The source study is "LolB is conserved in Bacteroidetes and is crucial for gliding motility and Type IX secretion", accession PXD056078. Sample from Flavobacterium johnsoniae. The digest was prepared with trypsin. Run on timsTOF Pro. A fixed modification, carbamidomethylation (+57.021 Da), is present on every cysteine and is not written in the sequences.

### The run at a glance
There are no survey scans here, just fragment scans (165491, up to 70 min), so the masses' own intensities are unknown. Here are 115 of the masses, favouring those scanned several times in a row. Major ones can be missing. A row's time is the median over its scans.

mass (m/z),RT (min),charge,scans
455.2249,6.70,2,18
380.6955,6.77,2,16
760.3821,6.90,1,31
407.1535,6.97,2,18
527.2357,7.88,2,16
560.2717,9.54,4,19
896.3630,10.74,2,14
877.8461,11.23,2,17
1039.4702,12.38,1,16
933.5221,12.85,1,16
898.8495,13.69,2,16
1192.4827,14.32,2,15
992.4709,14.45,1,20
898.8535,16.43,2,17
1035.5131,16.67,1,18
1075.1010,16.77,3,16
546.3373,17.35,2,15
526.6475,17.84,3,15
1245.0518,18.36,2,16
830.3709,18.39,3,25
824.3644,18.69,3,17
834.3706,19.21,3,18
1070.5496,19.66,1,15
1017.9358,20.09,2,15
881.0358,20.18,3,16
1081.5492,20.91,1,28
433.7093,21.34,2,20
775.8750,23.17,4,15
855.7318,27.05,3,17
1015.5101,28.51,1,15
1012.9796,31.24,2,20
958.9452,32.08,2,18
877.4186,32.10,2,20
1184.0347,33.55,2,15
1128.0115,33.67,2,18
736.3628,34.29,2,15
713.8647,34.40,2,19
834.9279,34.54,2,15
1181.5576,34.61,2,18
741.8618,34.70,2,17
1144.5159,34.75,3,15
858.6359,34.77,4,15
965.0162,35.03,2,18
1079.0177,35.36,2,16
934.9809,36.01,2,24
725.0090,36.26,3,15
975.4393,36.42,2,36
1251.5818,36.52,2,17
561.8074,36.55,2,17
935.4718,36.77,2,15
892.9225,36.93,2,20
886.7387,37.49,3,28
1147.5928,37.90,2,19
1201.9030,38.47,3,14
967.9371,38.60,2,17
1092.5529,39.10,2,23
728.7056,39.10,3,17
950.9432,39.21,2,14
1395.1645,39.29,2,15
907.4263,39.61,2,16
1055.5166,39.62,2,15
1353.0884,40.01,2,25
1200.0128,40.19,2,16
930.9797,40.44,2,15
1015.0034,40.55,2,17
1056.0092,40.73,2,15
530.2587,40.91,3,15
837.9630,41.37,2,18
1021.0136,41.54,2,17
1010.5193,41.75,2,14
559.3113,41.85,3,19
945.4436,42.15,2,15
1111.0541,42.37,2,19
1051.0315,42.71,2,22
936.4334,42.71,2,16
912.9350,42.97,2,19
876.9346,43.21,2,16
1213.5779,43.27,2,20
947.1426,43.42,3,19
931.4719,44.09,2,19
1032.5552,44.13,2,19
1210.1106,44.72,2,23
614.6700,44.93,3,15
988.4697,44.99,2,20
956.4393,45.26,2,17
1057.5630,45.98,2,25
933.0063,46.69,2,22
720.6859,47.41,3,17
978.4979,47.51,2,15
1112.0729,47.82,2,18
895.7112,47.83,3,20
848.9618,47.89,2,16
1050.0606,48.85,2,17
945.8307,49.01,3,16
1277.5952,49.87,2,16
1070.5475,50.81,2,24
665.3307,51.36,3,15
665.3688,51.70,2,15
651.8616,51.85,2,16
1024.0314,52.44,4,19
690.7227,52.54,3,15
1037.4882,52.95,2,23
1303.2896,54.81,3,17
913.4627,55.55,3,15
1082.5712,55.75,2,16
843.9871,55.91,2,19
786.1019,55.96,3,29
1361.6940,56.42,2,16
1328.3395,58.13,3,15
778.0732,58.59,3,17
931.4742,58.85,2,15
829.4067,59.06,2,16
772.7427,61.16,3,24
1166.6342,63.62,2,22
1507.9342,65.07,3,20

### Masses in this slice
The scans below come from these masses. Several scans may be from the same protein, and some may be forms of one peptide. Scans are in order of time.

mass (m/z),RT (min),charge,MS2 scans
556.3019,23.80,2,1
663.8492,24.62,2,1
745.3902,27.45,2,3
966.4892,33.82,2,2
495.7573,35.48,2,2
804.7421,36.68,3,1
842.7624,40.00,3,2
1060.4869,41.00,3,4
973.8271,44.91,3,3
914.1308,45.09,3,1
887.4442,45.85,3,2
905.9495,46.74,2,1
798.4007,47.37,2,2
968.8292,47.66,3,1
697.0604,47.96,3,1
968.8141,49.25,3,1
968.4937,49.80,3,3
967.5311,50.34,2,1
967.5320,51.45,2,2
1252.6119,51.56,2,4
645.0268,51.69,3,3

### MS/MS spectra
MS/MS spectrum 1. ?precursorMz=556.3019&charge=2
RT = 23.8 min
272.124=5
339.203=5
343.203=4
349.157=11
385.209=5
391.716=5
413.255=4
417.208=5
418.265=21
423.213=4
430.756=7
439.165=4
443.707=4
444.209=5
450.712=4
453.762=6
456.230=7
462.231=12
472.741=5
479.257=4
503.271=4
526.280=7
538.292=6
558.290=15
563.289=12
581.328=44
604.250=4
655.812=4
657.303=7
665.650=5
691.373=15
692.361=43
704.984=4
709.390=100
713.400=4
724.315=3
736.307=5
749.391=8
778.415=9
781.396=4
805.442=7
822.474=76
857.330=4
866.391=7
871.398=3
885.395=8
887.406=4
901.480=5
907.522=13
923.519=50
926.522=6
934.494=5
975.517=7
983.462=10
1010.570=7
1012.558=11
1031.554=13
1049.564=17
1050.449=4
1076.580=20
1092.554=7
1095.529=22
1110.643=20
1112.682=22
Peptide: TSTIQYGLTK, almost certain
Protein: RagB/SusD domain protein (Fjoh_4815, A5FAF6)
Explained peaks: 418.265 y4; 581.328 y5 +Y; 709.390 y6 +Q; 822.474 y7 +I; 923.519 y8 +T; 691.373 y6-H2O; 692.361 y6-NH3; 805.442 y7-NH3; 272.124 b3-H2O; 385.209 b4-H2O

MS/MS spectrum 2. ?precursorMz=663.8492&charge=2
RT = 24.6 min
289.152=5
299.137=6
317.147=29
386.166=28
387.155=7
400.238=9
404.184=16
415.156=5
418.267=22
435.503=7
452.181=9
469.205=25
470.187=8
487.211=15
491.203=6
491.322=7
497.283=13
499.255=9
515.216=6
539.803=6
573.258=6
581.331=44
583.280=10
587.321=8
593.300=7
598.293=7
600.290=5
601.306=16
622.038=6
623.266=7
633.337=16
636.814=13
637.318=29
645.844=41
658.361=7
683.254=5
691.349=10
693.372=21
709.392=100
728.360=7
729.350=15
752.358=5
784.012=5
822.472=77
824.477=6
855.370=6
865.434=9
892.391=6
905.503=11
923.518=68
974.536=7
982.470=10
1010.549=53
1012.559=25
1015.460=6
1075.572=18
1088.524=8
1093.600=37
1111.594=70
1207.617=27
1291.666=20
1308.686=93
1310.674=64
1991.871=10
Relative to scan 1, the neutral mass is about 215.09 Da heavier. Shared peaks include scan 1's y4, y5, y6, y7 and y8.
Peptide: TNTSTIQYGLTK, almost certain
Protein: RagB/SusD domain protein (Fjoh_4815, A5FAF6)
Explained peaks: 418.267 y4; 581.331 y5 +Y; 709.392 y6 +Q; 822.472 y7 +I; 923.518 y8 +T; 1010.549 y9 +S; 1111.594 y10 +T; 317.147 b3 +TNT; 404.184 b4 +S; 905.503 y8-H2O; 1093.600 y10-H2O; 1207.617 y11-H2O; 299.137 b3-H2O; 386.166 b4-H2O; 387.155 b4-NH3; 487.211 b5-H2O; 600.290 b6-H2O; 728.360 b7-H2O; 729.350 b7-NH3; 892.391 b8-NH3; 289.152 a3

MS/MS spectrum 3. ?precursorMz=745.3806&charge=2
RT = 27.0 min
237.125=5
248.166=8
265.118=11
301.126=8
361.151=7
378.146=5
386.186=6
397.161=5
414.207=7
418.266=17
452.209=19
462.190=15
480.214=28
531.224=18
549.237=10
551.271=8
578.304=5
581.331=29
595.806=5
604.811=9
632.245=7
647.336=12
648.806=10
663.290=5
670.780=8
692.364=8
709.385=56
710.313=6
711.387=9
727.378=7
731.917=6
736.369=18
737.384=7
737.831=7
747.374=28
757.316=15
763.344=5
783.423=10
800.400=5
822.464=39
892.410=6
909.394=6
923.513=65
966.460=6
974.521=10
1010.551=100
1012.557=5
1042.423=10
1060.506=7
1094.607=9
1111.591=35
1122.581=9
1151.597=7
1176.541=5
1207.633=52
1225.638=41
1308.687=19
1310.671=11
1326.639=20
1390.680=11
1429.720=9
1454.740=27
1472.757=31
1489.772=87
Compared with scan 2, this peptide measures about 163.06 Da heavier. The peaks in common include scan 2's y4, y5, y6, y7, y8, y9 and y10. Moved by the same mass: scan 2's b3 to 480.214 (b4 here).
Peptide: YTNTSTIQYGLTK, almost certain
Protein: RagB/SusD domain protein (Fjoh_4815, A5FAF6)
Explained peaks: 418.266 y4; 581.331 y5 +Y; 709.385 y6 +Q; 822.464 y7 +I; 923.513 y8 +T; 1010.551 y9 +S; 1111.591 y10 +T; 1225.638 y11 +N; 265.118 b2 +YT; 480.214 b4 +NT; 692.364 y6-NH3; 1207.633 y11-H2O; 604.811 y11-NH3^2; 1308.687 y12-H2O; 361.151 b3-H2O; 462.190 b4-H2O; 549.237 b5-H2O; 892.410 b8-NH3; 1326.639 b12-NH3; 237.125 a2; 736.369 precursor-H2O^2

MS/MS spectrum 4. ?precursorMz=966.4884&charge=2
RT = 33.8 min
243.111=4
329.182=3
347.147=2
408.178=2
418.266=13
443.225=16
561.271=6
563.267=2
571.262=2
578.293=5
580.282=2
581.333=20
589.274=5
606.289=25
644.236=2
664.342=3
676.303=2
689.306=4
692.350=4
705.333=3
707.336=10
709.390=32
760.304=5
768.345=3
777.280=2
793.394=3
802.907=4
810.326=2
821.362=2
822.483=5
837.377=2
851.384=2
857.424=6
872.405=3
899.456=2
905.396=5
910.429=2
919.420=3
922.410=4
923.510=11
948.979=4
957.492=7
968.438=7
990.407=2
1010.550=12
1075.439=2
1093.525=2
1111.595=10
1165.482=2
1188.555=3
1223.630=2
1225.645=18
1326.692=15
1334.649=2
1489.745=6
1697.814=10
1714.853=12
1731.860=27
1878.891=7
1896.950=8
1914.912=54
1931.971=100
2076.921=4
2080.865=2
Against scan 3, this peptide measures about 442.22 Da heavier. The peaks in common include that scan's y4, y5, y6, y7, y8, y9, y10 and y11. Moved by the same mass: that scan's b2 to 707.336 (b6 here).
Peptide: SLQNYTNTSTIQYGLTK, almost certain
Protein: RagB/SusD domain protein (Fjoh_4815, A5FAF6)
Explained peaks: 418.266 y4; 581.333 y5 +Y; 709.390 y6 +Q; 822.483 y7 +I; 923.510 y8 +T; 1010.550 y9 +S; 1111.595 y10 +T; 1225.645 y11 +N; 1326.692 y12 +T; 1489.745 y13 +Y; 1731.860 y15 +QN; 329.182 b3 +SLQ; 443.225 b4 +N; 606.289 b5 +Y; 707.336 b6 +T; 793.394 y14-H2O^2; 1714.853 y15-NH3; 857.424 y15-H2O^2; 905.396 b8-NH3; 578.293 a5; 957.492 precursor-H2O^2; 1931.971 precursor; 243.111 QN internal

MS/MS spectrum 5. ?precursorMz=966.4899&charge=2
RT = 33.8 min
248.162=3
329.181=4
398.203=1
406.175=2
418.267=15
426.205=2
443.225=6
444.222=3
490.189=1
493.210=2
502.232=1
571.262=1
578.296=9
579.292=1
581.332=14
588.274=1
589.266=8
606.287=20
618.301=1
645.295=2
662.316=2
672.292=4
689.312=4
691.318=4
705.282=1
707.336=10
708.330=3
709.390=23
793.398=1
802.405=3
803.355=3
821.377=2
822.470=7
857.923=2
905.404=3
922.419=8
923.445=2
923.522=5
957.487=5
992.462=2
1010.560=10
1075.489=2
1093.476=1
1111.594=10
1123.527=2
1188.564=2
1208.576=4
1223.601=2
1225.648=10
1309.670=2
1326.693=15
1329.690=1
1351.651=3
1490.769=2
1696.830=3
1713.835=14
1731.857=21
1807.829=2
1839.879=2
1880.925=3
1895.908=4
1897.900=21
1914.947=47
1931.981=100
Same precursor as scan 4 and at about the same time. The peaks in common include scan 4's y6, y7, y8, y9, y10, y11, y12 and y15.
Peptide: SLQNYTNTSTIQYGLTK, almost certain
Protein: RagB/SusD domain protein (Fjoh_4815, A5FAF6)
Explained peaks: 248.162 y2 +TK; 418.267 y4 +GL; 581.332 y5 +Y; 709.390 y6 +Q; 822.470 y7 +I; 923.522 y8 +T; 1010.560 y9 +S; 1111.594 y10 +T; 1225.648 y11 +N; 1326.693 y12 +T; 802.405 y14^2 +NY; 1731.857 y15 +Q; 329.181 b3 +SLQ; 443.225 b4 +N; 606.287 b5 +Y; 707.336 b6 +T; 821.377 b7 +N; 922.419 b8 +T; 1223.601 b11 +STI; 1351.651 b12 +Q; 1309.670 y12-NH3; 793.398 y14-H2O^2; 1713.835 y15-H2O; 857.923 y15-NH3^2; 426.205 b4-NH3; 588.274 b5-H2O; 589.266 b5-NH3; 905.404 b8-NH3; 1093.476 b10-NH3; 578.296 a5; 957.487 precursor-H2O^2; 1931.981 precursor; 406.175 QNY internal

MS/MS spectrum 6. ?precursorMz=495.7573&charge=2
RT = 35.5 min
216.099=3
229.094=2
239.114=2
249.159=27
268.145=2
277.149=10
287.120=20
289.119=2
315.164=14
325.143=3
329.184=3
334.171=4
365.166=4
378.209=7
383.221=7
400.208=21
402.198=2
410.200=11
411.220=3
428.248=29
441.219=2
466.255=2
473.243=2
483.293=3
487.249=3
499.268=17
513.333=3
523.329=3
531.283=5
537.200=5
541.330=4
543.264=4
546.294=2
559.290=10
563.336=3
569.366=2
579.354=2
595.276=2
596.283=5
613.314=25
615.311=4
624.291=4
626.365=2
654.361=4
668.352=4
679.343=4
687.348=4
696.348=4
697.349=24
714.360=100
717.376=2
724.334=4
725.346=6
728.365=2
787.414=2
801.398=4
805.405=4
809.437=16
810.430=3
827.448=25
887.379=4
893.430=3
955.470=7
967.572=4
Peptide: YLTNVLMH, about even; alternatively YLTNVIMH, about even
Protein: RagB/SusD domain protein (Fjoh_4815, A5FAF6)
Explained peaks (best match): 287.120 y2 +MH; 400.208 y3 +L; 499.268 y4 +V; 613.314 y5 +N; 714.360 y6 +T; 827.448 y7 +L; 378.209 b3 +YLT; 596.283 y5-NH3; 696.348 y6-H2O; 809.437 y7-H2O; 810.430 y7-NH3; 249.159 a2; 487.249 precursor-NH3^2; 216.099 TN internal; 329.184 LTN internal

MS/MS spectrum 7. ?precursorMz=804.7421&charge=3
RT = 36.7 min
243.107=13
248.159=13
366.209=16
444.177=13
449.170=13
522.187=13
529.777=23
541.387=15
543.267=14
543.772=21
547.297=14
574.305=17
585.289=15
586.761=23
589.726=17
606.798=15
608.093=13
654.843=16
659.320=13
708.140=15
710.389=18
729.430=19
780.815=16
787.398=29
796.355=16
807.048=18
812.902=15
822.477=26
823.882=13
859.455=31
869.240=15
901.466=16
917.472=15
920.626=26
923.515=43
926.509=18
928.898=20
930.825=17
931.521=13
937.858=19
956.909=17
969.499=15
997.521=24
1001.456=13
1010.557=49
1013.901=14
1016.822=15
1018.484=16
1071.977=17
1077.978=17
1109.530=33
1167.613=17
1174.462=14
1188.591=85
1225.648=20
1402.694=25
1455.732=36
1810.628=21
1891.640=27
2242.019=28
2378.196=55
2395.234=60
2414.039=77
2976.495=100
Peptide: VLMHSLQNYTNTSTIQYGLTK, about even; alternatively VIMHSLQNYTNTSTIQYGLTK, about even
Protein: RagB/SusD domain protein (Fjoh_4815, A5FAF6), if the peptide is right
Explained peaks (best match): 248.159 y2 +TK; 822.477 y7; 923.515 y8 +T; 1010.557 y9 +S; 1225.648 y11 +NT; 543.772 b9^2; 1402.694 b12 +TNT; 547.297 y10-H2O^2; 654.843 y12-H2O^2; 585.289 b10-H2O^2

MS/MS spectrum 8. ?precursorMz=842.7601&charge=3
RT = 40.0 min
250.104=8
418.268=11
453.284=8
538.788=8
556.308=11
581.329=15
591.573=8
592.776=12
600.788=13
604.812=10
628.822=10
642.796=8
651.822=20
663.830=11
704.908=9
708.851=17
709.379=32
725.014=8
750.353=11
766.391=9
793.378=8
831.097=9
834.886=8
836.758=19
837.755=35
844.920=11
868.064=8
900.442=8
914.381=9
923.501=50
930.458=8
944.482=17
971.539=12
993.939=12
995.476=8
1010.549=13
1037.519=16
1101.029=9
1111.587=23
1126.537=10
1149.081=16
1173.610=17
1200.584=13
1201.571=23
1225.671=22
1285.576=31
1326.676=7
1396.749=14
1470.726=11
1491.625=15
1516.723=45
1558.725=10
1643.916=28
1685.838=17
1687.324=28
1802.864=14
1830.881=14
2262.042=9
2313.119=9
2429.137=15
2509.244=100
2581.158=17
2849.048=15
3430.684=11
Peptide: NVLMHSLQNYTNTSTIQYGLTK, about even; alternatively NVIMHSLQNYTNTSTIQYGLTK, about even
Protein: RagB/SusD domain protein (Fjoh_4815, A5FAF6)
Explained peaks (best match): 418.268 y4; 581.329 y5 +Y; 709.379 y6 +Q; 1010.549 y9 +STI; 1111.587 y10 +T; 556.308 y10^2; 1326.676 y12 +TN; 2313.119 y20; 1037.519 b9; 1200.584 b10 +Y; 600.788 b10^2; 1516.723 b13 +TNT; 604.812 y11-NH3^2; 642.796 b11-NH3^2; 750.353 b13-NH3^2; 793.378 b14-H2O^2; 900.442 b16-H2O^2; 2262.042 b20-NH3; 836.758 precursor-H2O^3

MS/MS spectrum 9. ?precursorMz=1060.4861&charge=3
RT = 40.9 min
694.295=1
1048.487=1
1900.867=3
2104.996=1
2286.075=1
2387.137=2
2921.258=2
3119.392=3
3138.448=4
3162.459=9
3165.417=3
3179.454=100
Peptide: WAADSYVTTNGLPIQQTGNSQFTGDDTAAK and a sodium ion in place of a proton (+21.982 Da), position not fixed by the fragments, about even
Protein: RagB/SusD domain protein (Fjoh_4815, A5FAF6), if the peptide is right
Explained peaks: 1900.867 y18; 2286.075 y22; 2387.137 y23 +T; 694.295 b6; 2104.996 b20; 3179.454 precursor

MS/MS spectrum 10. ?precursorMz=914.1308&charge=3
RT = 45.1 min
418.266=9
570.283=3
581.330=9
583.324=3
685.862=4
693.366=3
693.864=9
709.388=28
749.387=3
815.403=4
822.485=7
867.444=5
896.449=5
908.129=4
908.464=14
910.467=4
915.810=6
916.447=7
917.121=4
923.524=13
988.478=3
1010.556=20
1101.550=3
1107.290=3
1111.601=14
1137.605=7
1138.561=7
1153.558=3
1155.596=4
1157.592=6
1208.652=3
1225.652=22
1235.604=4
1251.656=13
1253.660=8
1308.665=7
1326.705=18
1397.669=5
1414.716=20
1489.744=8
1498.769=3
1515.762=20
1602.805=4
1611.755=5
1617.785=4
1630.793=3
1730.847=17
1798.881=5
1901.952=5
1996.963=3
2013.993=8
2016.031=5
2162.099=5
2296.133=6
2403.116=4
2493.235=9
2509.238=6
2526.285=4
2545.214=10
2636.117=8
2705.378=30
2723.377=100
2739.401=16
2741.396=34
Peptide: LTNVLMHSLQNYTNTSTIQYGLTK, about even; alternatively LTNVIMHSLQNYTNTSTIQYGLTK, about even
Protein: RagB/SusD domain protein (Fjoh_4815, A5FAF6)
Explained peaks (best match): 418.266 y4; 581.330 y5 +Y; 709.388 y6 +Q; 822.485 y7 +I; 923.524 y8 +T; 1010.556 y9 +S; 1111.601 y10 +T; 1225.652 y11 +N; 1326.705 y12 +T; 1489.744 y13 +Y; 2526.285 y22; 896.449 b8; 1137.605 b10 +LQ; 1251.656 b11 +N; 1414.716 b12 +Y; 1515.762 b13 +T; 815.403 b14^2 +N; 1730.847 b15 +T; 2493.235 b22; 1308.665 y12-H2O; 2296.133 y20-NH3; 2509.238 y22-NH3; 1397.669 b12-NH3; 749.387 b13-H2O^2; 2013.993 b18-H2O; 1153.558 b20-NH3^2; 908.129 precursor-H2O^3; 908.464 precursor-NH3^3

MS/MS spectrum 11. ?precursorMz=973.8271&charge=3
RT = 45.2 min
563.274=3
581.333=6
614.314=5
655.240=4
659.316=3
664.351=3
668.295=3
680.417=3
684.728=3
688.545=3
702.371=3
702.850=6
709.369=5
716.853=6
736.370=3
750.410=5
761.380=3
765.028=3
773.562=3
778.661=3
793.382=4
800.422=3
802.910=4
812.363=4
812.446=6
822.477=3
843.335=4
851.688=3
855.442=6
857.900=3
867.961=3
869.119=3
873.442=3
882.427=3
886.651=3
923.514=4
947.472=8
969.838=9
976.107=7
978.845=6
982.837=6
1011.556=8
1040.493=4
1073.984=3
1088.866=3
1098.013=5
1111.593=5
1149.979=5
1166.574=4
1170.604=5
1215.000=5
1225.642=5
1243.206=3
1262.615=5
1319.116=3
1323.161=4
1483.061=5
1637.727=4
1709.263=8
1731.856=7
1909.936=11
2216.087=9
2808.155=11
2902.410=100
Peptide: YLTNVLM(+15.99)HSLQNYTNTSTIQYGLTK, about even; alternatively YLTNVIM(+15.99)HSLQNYTNTSTIQYGLTK, about even
Protein: RagB/SusD domain protein (Fjoh_4815, A5FAF6)
Explained peaks (best match): 581.333 y5; 822.477 y7 +IQ; 923.514 y8 +T; 1111.593 y10 +TS; 1225.642 y11 +N; 1731.856 y15; 2216.087 y19; 1909.936 b16; 736.370 y13-H2O^2; 793.382 y14-H2O^2; 1262.615 y22-H2O^2; 1170.604 b10-H2O; 1040.493 b18-H2O^2

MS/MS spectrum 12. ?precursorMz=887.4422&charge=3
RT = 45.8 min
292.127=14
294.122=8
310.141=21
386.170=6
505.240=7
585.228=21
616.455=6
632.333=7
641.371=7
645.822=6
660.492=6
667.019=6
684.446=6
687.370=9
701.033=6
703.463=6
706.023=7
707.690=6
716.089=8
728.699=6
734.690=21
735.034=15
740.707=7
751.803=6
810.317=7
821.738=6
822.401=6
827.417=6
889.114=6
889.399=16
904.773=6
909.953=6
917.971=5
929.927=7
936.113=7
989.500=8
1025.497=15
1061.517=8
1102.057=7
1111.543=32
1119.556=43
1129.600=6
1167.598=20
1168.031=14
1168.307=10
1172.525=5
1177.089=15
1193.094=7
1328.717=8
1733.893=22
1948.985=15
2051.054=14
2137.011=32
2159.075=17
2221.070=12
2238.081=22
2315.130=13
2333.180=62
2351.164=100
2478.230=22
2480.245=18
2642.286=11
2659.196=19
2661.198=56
Peptide: RYLTNVLMHSLQNYTNTSTIQY, less likely; alternatively RYLTNVIMHSLQNYTNTSTIQY, less likely
Protein: RagB/SusD domain protein (Fjoh_4815, A5FAF6), if the peptide is right
Explained peaks (best match): 310.141 y2 +QY; 1328.717 b11; 1733.893 b14 +QNY; 917.971 b15^2 +T; 1948.985 b16 +N; 1025.497 b17^2 +T; 2137.011 b18 +S; 2238.081 b19 +T; 1119.556 b19^2; 2351.164 b20 +I; 2221.070 b19-NH3; 2333.180 b20-H2O; 1167.598 b20-NH3^2

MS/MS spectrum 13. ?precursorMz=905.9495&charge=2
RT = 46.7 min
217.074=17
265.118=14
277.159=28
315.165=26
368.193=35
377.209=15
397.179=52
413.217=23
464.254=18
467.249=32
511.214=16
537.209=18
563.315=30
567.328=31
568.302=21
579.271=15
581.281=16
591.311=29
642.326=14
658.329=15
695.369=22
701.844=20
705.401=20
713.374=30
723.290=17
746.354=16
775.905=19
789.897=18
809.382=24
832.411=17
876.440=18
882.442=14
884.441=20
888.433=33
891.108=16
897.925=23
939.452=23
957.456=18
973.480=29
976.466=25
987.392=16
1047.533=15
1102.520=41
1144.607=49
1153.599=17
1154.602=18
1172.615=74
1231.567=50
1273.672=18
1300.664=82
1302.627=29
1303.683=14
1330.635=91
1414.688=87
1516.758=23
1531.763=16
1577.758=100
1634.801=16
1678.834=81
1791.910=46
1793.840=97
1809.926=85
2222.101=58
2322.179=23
Peptide: YLTNVLMHSLQNYTN, about even; alternatively YLTNVIMHSLQNYTN, about even
Protein: RagB/SusD domain protein (Fjoh_4815, A5FAF6)
Explained peaks (best match): 397.179 y3 +YTN; 511.214 y4 +N; 976.466 y8; 277.159 b2 +YL; 591.311 b5 +TNV; 1172.615 b10; 1300.664 b11 +Q; 1414.688 b12 +N; 1577.758 b13 +Y; 1678.834 b14 +T; 1302.627 y11-NH3; 1154.602 b10-H2O; 642.326 b11-NH3^2; 563.315 a5; 315.165 TNV internal

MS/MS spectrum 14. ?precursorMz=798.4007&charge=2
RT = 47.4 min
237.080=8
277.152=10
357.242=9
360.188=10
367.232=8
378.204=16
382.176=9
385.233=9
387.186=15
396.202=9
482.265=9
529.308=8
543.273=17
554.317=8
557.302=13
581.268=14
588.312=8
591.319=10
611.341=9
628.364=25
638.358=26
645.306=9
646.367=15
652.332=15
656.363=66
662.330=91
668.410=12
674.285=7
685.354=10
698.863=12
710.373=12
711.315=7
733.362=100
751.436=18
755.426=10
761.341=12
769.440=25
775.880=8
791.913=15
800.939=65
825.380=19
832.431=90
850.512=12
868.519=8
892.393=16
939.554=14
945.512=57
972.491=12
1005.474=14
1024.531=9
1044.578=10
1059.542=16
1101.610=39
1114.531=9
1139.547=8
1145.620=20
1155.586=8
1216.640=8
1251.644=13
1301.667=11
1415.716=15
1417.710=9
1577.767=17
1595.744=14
Peptide: YLTNVLMHSLQNY, about even; alternatively YLTNVIMHSLQNY, about even
Protein: RagB/SusD domain protein (Fjoh_4815, A5FAF6), if the peptide is right
Explained peaks (best match): 761.341 y6; 892.393 y7 +M; 1005.474 y8 +L; 277.152 b2 +YL; 378.204 b3 +T; 591.319 b5 +NV; 972.491 b8 +LMH; 1059.542 b9 +S; 1415.716 y12-NH3; 360.188 b3-H2O; 1155.586 b10-NH3; 698.863 b12-H2O^2

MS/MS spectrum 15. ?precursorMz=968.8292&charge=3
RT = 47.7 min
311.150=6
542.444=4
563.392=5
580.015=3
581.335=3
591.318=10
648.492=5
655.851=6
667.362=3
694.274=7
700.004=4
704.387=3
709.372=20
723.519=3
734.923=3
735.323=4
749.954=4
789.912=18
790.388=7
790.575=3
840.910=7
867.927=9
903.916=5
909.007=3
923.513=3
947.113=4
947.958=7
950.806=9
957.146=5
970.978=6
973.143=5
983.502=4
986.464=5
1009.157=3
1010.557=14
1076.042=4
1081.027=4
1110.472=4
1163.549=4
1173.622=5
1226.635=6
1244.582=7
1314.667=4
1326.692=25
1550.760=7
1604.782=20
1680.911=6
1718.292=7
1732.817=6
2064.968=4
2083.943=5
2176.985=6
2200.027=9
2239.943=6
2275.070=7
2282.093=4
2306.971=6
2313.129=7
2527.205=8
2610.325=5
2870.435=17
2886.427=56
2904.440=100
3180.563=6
Peptide: YLTNVLMHSLQN(+0.98)YTNTSTIQYGLTK, about even; alternatively YLTNVIMHSLQN(+0.98)YTNTSTIQYGLTK, about even
Protein: RagB/SusD domain protein (Fjoh_4815, A5FAF6)
Explained peaks (best match): 581.335 y5; 923.513 y8 +TIQ; 1010.557 y9 +S; 1326.692 y12 +TNT; 1604.782 y14 +N(+0.98)Y; 1732.817 y15 +Q; 2527.205 y22; 1314.667 y23^2 +T; 591.318 b5; 704.387 b6 +L; 947.958 b16^2; 2610.325 y23-H2O; 2064.968 b18-H2O; 2904.440 precursor

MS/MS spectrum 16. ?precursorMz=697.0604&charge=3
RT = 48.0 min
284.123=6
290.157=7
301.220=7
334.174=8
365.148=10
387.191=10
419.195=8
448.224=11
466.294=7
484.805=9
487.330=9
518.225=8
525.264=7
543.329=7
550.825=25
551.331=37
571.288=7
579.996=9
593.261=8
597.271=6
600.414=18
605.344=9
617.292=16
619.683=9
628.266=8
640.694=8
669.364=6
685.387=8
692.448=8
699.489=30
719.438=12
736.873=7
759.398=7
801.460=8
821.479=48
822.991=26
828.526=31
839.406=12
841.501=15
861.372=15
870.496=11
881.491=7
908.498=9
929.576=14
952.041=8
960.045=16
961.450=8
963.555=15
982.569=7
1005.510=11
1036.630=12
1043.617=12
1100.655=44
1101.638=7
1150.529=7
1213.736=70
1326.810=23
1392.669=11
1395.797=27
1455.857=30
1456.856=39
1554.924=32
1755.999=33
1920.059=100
Peptide: GLYNSVELLGNTEVILAKR, almost certain
Protein: RagB/SusD domain protein (Fjoh_4815, A5FAF6)
Explained peaks: 487.330 y4; 600.414 y5 +I; 699.489 y6 +V; 828.526 y7 +E; 929.576 y8 +T; 1043.617 y9 +N; 1100.655 y10 +G; 550.825 y10^2; 1213.736 y11 +L; 1326.810 y12 +L; 1455.857 y13 +E; 1554.924 y14 +V; 821.479 y15^2 +S; 1755.999 y16 +N; 960.045 y17^2 +Y; 334.174 b3 +GLY; 448.224 b4 +N; 719.438 y13-H2O^2; 518.225 b5-NH3; 617.292 b6-NH3; 365.148 YNS internal; 1456.856 y13 M+1

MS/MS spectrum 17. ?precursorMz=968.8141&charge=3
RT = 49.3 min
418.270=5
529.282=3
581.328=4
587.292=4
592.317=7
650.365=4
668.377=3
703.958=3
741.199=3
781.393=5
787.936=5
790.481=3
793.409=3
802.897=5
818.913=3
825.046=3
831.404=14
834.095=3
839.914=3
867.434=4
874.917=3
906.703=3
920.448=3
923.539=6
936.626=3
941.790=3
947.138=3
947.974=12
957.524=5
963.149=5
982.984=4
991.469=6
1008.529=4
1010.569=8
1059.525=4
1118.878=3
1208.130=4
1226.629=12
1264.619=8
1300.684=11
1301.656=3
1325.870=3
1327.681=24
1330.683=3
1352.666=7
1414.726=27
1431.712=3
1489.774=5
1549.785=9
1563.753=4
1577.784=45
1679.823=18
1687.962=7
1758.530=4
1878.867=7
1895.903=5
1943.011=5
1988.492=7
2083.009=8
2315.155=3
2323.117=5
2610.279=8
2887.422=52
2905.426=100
Peptide: YLTNVLMHSLQNYTN(+0.98)TSTIQYGLTK, about even; alternatively YLTNVIMHSLQNYTN(+0.98)TSTIQYGLTK, about even
Protein: RagB/SusD domain protein (Fjoh_4815, A5FAF6)
Explained peaks (best match): 418.270 y4; 581.328 y5 +Y; 1010.569 y9; 1226.629 y11 +N(+0.98)T; 1327.681 y12 +T; 802.897 y14^2 +NY; 1059.525 b9; 1300.684 b11 +LQ; 1414.726 b12 +N; 1577.784 b13 +Y; 839.914 b14^2 +T; 991.469 b17^2 +N(+0.98)TS; 2083.009 b18 +T; 2610.279 y23-H2O; 831.404 b14-NH3^2; 1549.785 a13; 963.149 precursor-NH3^3

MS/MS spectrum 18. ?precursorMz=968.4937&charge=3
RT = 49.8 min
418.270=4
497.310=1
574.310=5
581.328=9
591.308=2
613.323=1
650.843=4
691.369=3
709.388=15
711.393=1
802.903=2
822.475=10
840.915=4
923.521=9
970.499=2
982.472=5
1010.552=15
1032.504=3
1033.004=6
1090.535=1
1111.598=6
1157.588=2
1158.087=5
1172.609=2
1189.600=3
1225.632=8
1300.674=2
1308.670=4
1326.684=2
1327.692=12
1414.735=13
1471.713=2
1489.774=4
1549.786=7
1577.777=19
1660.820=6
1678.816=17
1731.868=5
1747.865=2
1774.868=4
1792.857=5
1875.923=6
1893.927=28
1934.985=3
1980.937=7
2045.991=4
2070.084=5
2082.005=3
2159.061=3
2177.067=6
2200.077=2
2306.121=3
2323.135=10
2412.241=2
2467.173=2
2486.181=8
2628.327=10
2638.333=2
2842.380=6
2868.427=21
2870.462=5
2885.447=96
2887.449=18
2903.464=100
Peptide: YLTNVLMHSLQNYTNTSTIQYGLTK, about even; alternatively YLTNVIMHSLQNYTNTSTIQYGLTK, about even
Protein: RagB/SusD domain protein (Fjoh_4815, A5FAF6)
Explained peaks (best match): 418.270 y4; 581.328 y5 +Y; 709.388 y6 +Q; 822.475 y7 +I; 923.521 y8 +T; 1010.552 y9 +S; 1111.598 y10 +T; 1225.632 y11 +N; 613.323 y11^2; 1326.684 y12 +T; 1489.774 y13 +Y; 1731.868 y15 +QN; 2200.077 y19; 2412.241 y21 +VL; 591.308 b5; 1172.609 b10; 1300.674 b11 +Q; 650.843 b11^2; 1414.735 b12 +N; 1577.777 b13 +Y; 1678.816 b14 +T; 1792.857 b15 +N; 1893.927 b16 +T; 1980.937 b17 +S; 2082.005 b18 +T; 2323.135 b20 +IQ; 2486.181 b21 +Y; 691.369 y6-H2O; 1308.670 y12-H2O; 1660.820 b14-H2O; 1774.868 b15-H2O; 1875.923 b16-H2O; 982.472 b17-NH3^2; 1032.504 b18-H2O^2; 1033.004 b18-NH3^2; 2177.067 b19-H2O; 2306.121 b20-NH3; 2638.333 b23-H2O; 1549.786 a13; 2903.464 precursor

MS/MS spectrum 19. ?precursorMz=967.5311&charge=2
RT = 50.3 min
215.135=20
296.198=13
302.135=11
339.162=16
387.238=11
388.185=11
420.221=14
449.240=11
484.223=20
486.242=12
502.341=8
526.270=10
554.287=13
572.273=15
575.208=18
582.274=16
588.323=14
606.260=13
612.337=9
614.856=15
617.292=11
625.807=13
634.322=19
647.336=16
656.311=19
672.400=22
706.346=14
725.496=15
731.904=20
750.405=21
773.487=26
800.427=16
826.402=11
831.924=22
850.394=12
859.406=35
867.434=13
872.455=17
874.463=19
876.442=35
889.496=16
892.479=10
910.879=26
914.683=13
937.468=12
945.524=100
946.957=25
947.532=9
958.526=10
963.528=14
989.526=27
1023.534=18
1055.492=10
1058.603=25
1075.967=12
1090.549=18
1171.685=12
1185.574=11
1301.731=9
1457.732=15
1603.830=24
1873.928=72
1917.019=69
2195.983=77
Peptide: unknown

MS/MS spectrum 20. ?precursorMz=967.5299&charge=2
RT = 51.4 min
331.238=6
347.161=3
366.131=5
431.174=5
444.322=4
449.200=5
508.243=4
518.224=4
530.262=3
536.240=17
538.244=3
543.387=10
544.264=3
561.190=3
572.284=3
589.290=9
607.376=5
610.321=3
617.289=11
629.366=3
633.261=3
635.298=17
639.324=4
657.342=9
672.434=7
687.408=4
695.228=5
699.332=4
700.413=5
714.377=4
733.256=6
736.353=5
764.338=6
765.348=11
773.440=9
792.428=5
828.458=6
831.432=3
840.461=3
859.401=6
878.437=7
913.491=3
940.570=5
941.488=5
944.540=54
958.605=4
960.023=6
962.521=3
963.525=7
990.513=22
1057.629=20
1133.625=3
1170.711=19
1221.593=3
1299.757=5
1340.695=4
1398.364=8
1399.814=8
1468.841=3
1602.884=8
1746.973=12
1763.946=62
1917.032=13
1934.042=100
Peptide: GLYN(+0.98)SVELLGNTEVILAK, almost certain
Protein: RagB/SusD domain protein (Fjoh_4815, A5FAF6)
Explained peaks: 331.238 y3 +LAK; 444.322 y4 +I; 543.387 y5 +V; 672.434 y6 +E; 944.540 y9 +GNT; 1057.629 y10 +L; 1170.711 y11 +L; 1299.757 y12 +E; 1763.946 y16; 449.200 b4; 536.240 b5 +S; 635.298 b6 +V; 764.338 b7 +E; 990.513 b9 +LL; 1468.841 y14-NH3; 792.428 y15-NH3^2; 518.224 b5-H2O; 617.289 b6-H2O; 508.243 a5; 736.353 a7; 962.521 a9; 1934.042 precursor; 366.131 YN(+0.98)S internal

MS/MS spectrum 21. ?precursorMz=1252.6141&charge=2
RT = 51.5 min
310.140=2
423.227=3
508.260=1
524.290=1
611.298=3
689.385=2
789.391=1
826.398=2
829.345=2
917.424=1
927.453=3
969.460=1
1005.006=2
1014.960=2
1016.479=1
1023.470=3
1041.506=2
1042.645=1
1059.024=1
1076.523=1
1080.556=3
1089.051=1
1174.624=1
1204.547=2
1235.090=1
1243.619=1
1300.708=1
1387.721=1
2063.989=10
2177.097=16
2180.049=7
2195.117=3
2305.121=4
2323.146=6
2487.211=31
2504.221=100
Peptide: YLTNVLMHSLQNYTNTSTIQY, about even; alternatively YLTNVIMHSLQNYTNTSTIQY, about even
Protein: RagB/SusD domain protein (Fjoh_4815, A5FAF6)
Explained peaks (best match): 310.140 y2 +QY; 423.227 y3 +I; 611.298 y5 +ST; 826.398 y7 +NT; 927.453 y8 +T; 1204.547 y10 +NY; 789.391 b13^2; 1041.506 b18^2; 2195.117 b19 +I; 2323.146 b20 +Q; 2063.989 b18-H2O; 2177.097 b19-H2O; 1089.051 b19-H2O^2; 2305.121 b20-H2O; 1243.619 precursor-H2O^2; 2504.221 precursor

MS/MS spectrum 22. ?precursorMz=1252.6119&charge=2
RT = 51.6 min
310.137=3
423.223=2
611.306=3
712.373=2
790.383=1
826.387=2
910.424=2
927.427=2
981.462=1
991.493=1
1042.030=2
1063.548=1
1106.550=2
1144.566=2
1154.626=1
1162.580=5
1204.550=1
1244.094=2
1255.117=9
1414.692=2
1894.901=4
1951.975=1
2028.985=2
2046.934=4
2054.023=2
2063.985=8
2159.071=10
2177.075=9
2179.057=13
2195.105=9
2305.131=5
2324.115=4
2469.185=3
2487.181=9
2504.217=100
Peptide: YLTNVLMHSLQNYTNTSTIQY, about even; alternatively YLTNVIMHSLQNYTNTSTIQY, about even
Protein: RagB/SusD domain protein (Fjoh_4815, A5FAF6)
Explained peaks (best match): 310.137 y2 +QY; 423.223 y3 +I; 611.306 y5 +ST; 826.387 y7 +NT; 927.427 y8 +T; 1204.550 y10 +NY; 1414.692 b12; 2195.105 b19; 910.424 y8-NH3; 2324.115 y20-NH3; 1162.580 y20-NH3^2; 2063.985 b18-H2O; 2177.075 b19-H2O; 2305.131 b20-H2O; 1244.094 precursor-NH3^2

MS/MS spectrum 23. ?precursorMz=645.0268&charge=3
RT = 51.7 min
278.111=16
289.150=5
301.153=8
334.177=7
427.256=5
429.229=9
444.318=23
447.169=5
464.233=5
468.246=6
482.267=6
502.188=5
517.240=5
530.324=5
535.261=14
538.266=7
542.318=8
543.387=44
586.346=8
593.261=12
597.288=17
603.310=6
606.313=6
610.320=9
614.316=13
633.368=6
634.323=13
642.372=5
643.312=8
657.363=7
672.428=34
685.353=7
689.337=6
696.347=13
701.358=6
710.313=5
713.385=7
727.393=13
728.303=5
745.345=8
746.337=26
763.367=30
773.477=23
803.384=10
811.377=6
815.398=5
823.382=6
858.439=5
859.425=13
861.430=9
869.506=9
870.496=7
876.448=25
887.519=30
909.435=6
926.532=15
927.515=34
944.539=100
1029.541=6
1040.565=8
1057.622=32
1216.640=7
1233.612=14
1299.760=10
Against scan 20, this peptide measures about 0.99 Da lighter. Shared peaks include that scan's y4, y5, y6, y9, y10 and y12. Shifted by that mass: scan 20's b5 to 535.261, b6 to 634.323, b7 to 763.367.
Peptide: GLYNSVELLGNTEVILAK, almost certain
Protein: RagB/SusD domain protein (Fjoh_4815, A5FAF6)
Explained peaks: 444.318 y4; 543.387 y5 +V; 672.428 y6 +E; 773.477 y7 +T; 887.519 y8 +N; 944.539 y9 +G; 1057.622 y10 +L; 1299.760 y12 +EL; 334.177 b3 +GLY; 535.261 b5 +NS; 634.323 b6 +V; 763.367 b7 +E; 876.448 b8 +L; 869.506 y8-H2O; 870.496 y8-NH3; 926.532 y9-H2O; 927.515 y9-NH3; 517.240 b5-H2O; 745.345 b7-H2O; 746.337 b7-NH3; 858.439 b8-H2O; 859.425 b8-NH3; 1029.541 b10-NH3; 301.153 NSV internal

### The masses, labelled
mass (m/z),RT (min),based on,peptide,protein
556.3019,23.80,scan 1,TSTIQYGLTK,RagB/SusD domain protein (A5FAF6)
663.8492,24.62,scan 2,TNTSTIQYGLTK,RagB/SusD domain protein (A5FAF6)
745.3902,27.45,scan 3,YTNTSTIQYGLTK,RagB/SusD domain protein (A5FAF6)
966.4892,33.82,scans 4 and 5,SLQNYTNTSTIQYGLTK,RagB/SusD domain protein (A5FAF6)
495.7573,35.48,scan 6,YLTNVLMH (I or L uncertain),RagB/SusD domain protein (A5FAF6)
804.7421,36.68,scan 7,VLMHSLQNYTNTSTIQYGLTK (only a guess),"RagB/SusD domain protein (A5FAF6), if the peptide is right"
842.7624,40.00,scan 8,NVLMHSLQNYTNTSTIQYGLTK (I or L uncertain),RagB/SusD domain protein (A5FAF6)
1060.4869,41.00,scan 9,WAADSYVTTNGLPIQQTGNSQFTGDDTAAK with a sodium ion in place of a proton (+21.982 Da); the site is not settled (only a guess),"RagB/SusD domain protein (A5FAF6), if the peptide is right"
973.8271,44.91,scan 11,YLTNVLM(+15.99)HSLQNYTNTSTIQYGLTK (I or L uncertain),RagB/SusD domain protein (A5FAF6)
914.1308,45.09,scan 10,LTNVLMHSLQNYTNTSTIQYGLTK (I or L uncertain),RagB/SusD domain protein (A5FAF6)
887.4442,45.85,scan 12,RYLTNVLMHSLQNYTNTSTIQY (only a guess),"RagB/SusD domain protein (A5FAF6), if the peptide is right"
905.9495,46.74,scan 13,YLTNVLMHSLQNYTN (I or L uncertain),RagB/SusD domain protein (A5FAF6)
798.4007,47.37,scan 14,YLTNVLMHSLQNY (only a guess),"RagB/SusD domain protein (A5FAF6), if the peptide is right"
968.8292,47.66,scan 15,YLTNVLMHSLQN(+0.98)YTNTSTIQYGLTK (I or L uncertain),RagB/SusD domain protein (A5FAF6)
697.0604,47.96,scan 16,GLYNSVELLGNTEVILAKR,RagB/SusD domain protein (A5FAF6)
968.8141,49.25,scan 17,YLTNVLMHSLQNYTN(+0.98)TSTIQYGLTK (I or L uncertain),RagB/SusD domain protein (A5FAF6)
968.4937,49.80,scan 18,YLTNVLMHSLQNYTNTSTIQYGLTK (I or L uncertain),RagB/SusD domain protein (A5FAF6)
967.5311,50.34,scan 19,not assigned,-
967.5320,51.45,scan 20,GLYN(+0.98)SVELLGNTEVILAK,RagB/SusD domain protein (A5FAF6)
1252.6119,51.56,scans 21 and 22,YLTNVLMHSLQNYTNTSTIQY (I or L uncertain),RagB/SusD domain protein (A5FAF6)
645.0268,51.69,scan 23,GLYNSVELLGNTEVILAK,RagB/SusD domain protein (A5FAF6)

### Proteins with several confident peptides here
- Scans 1, 2, 3, 4, 5, 6, 8, 10, 11, 13, 15, 16, 17, 18, 20, 21, 22 and 23: 12 peptides of RagB/SusD domain protein (Fjoh_4815, A5FAF6). These scans cover residues 265-308 of its 577 residues. Scans 7, 9, 12 and 14 may belong here too.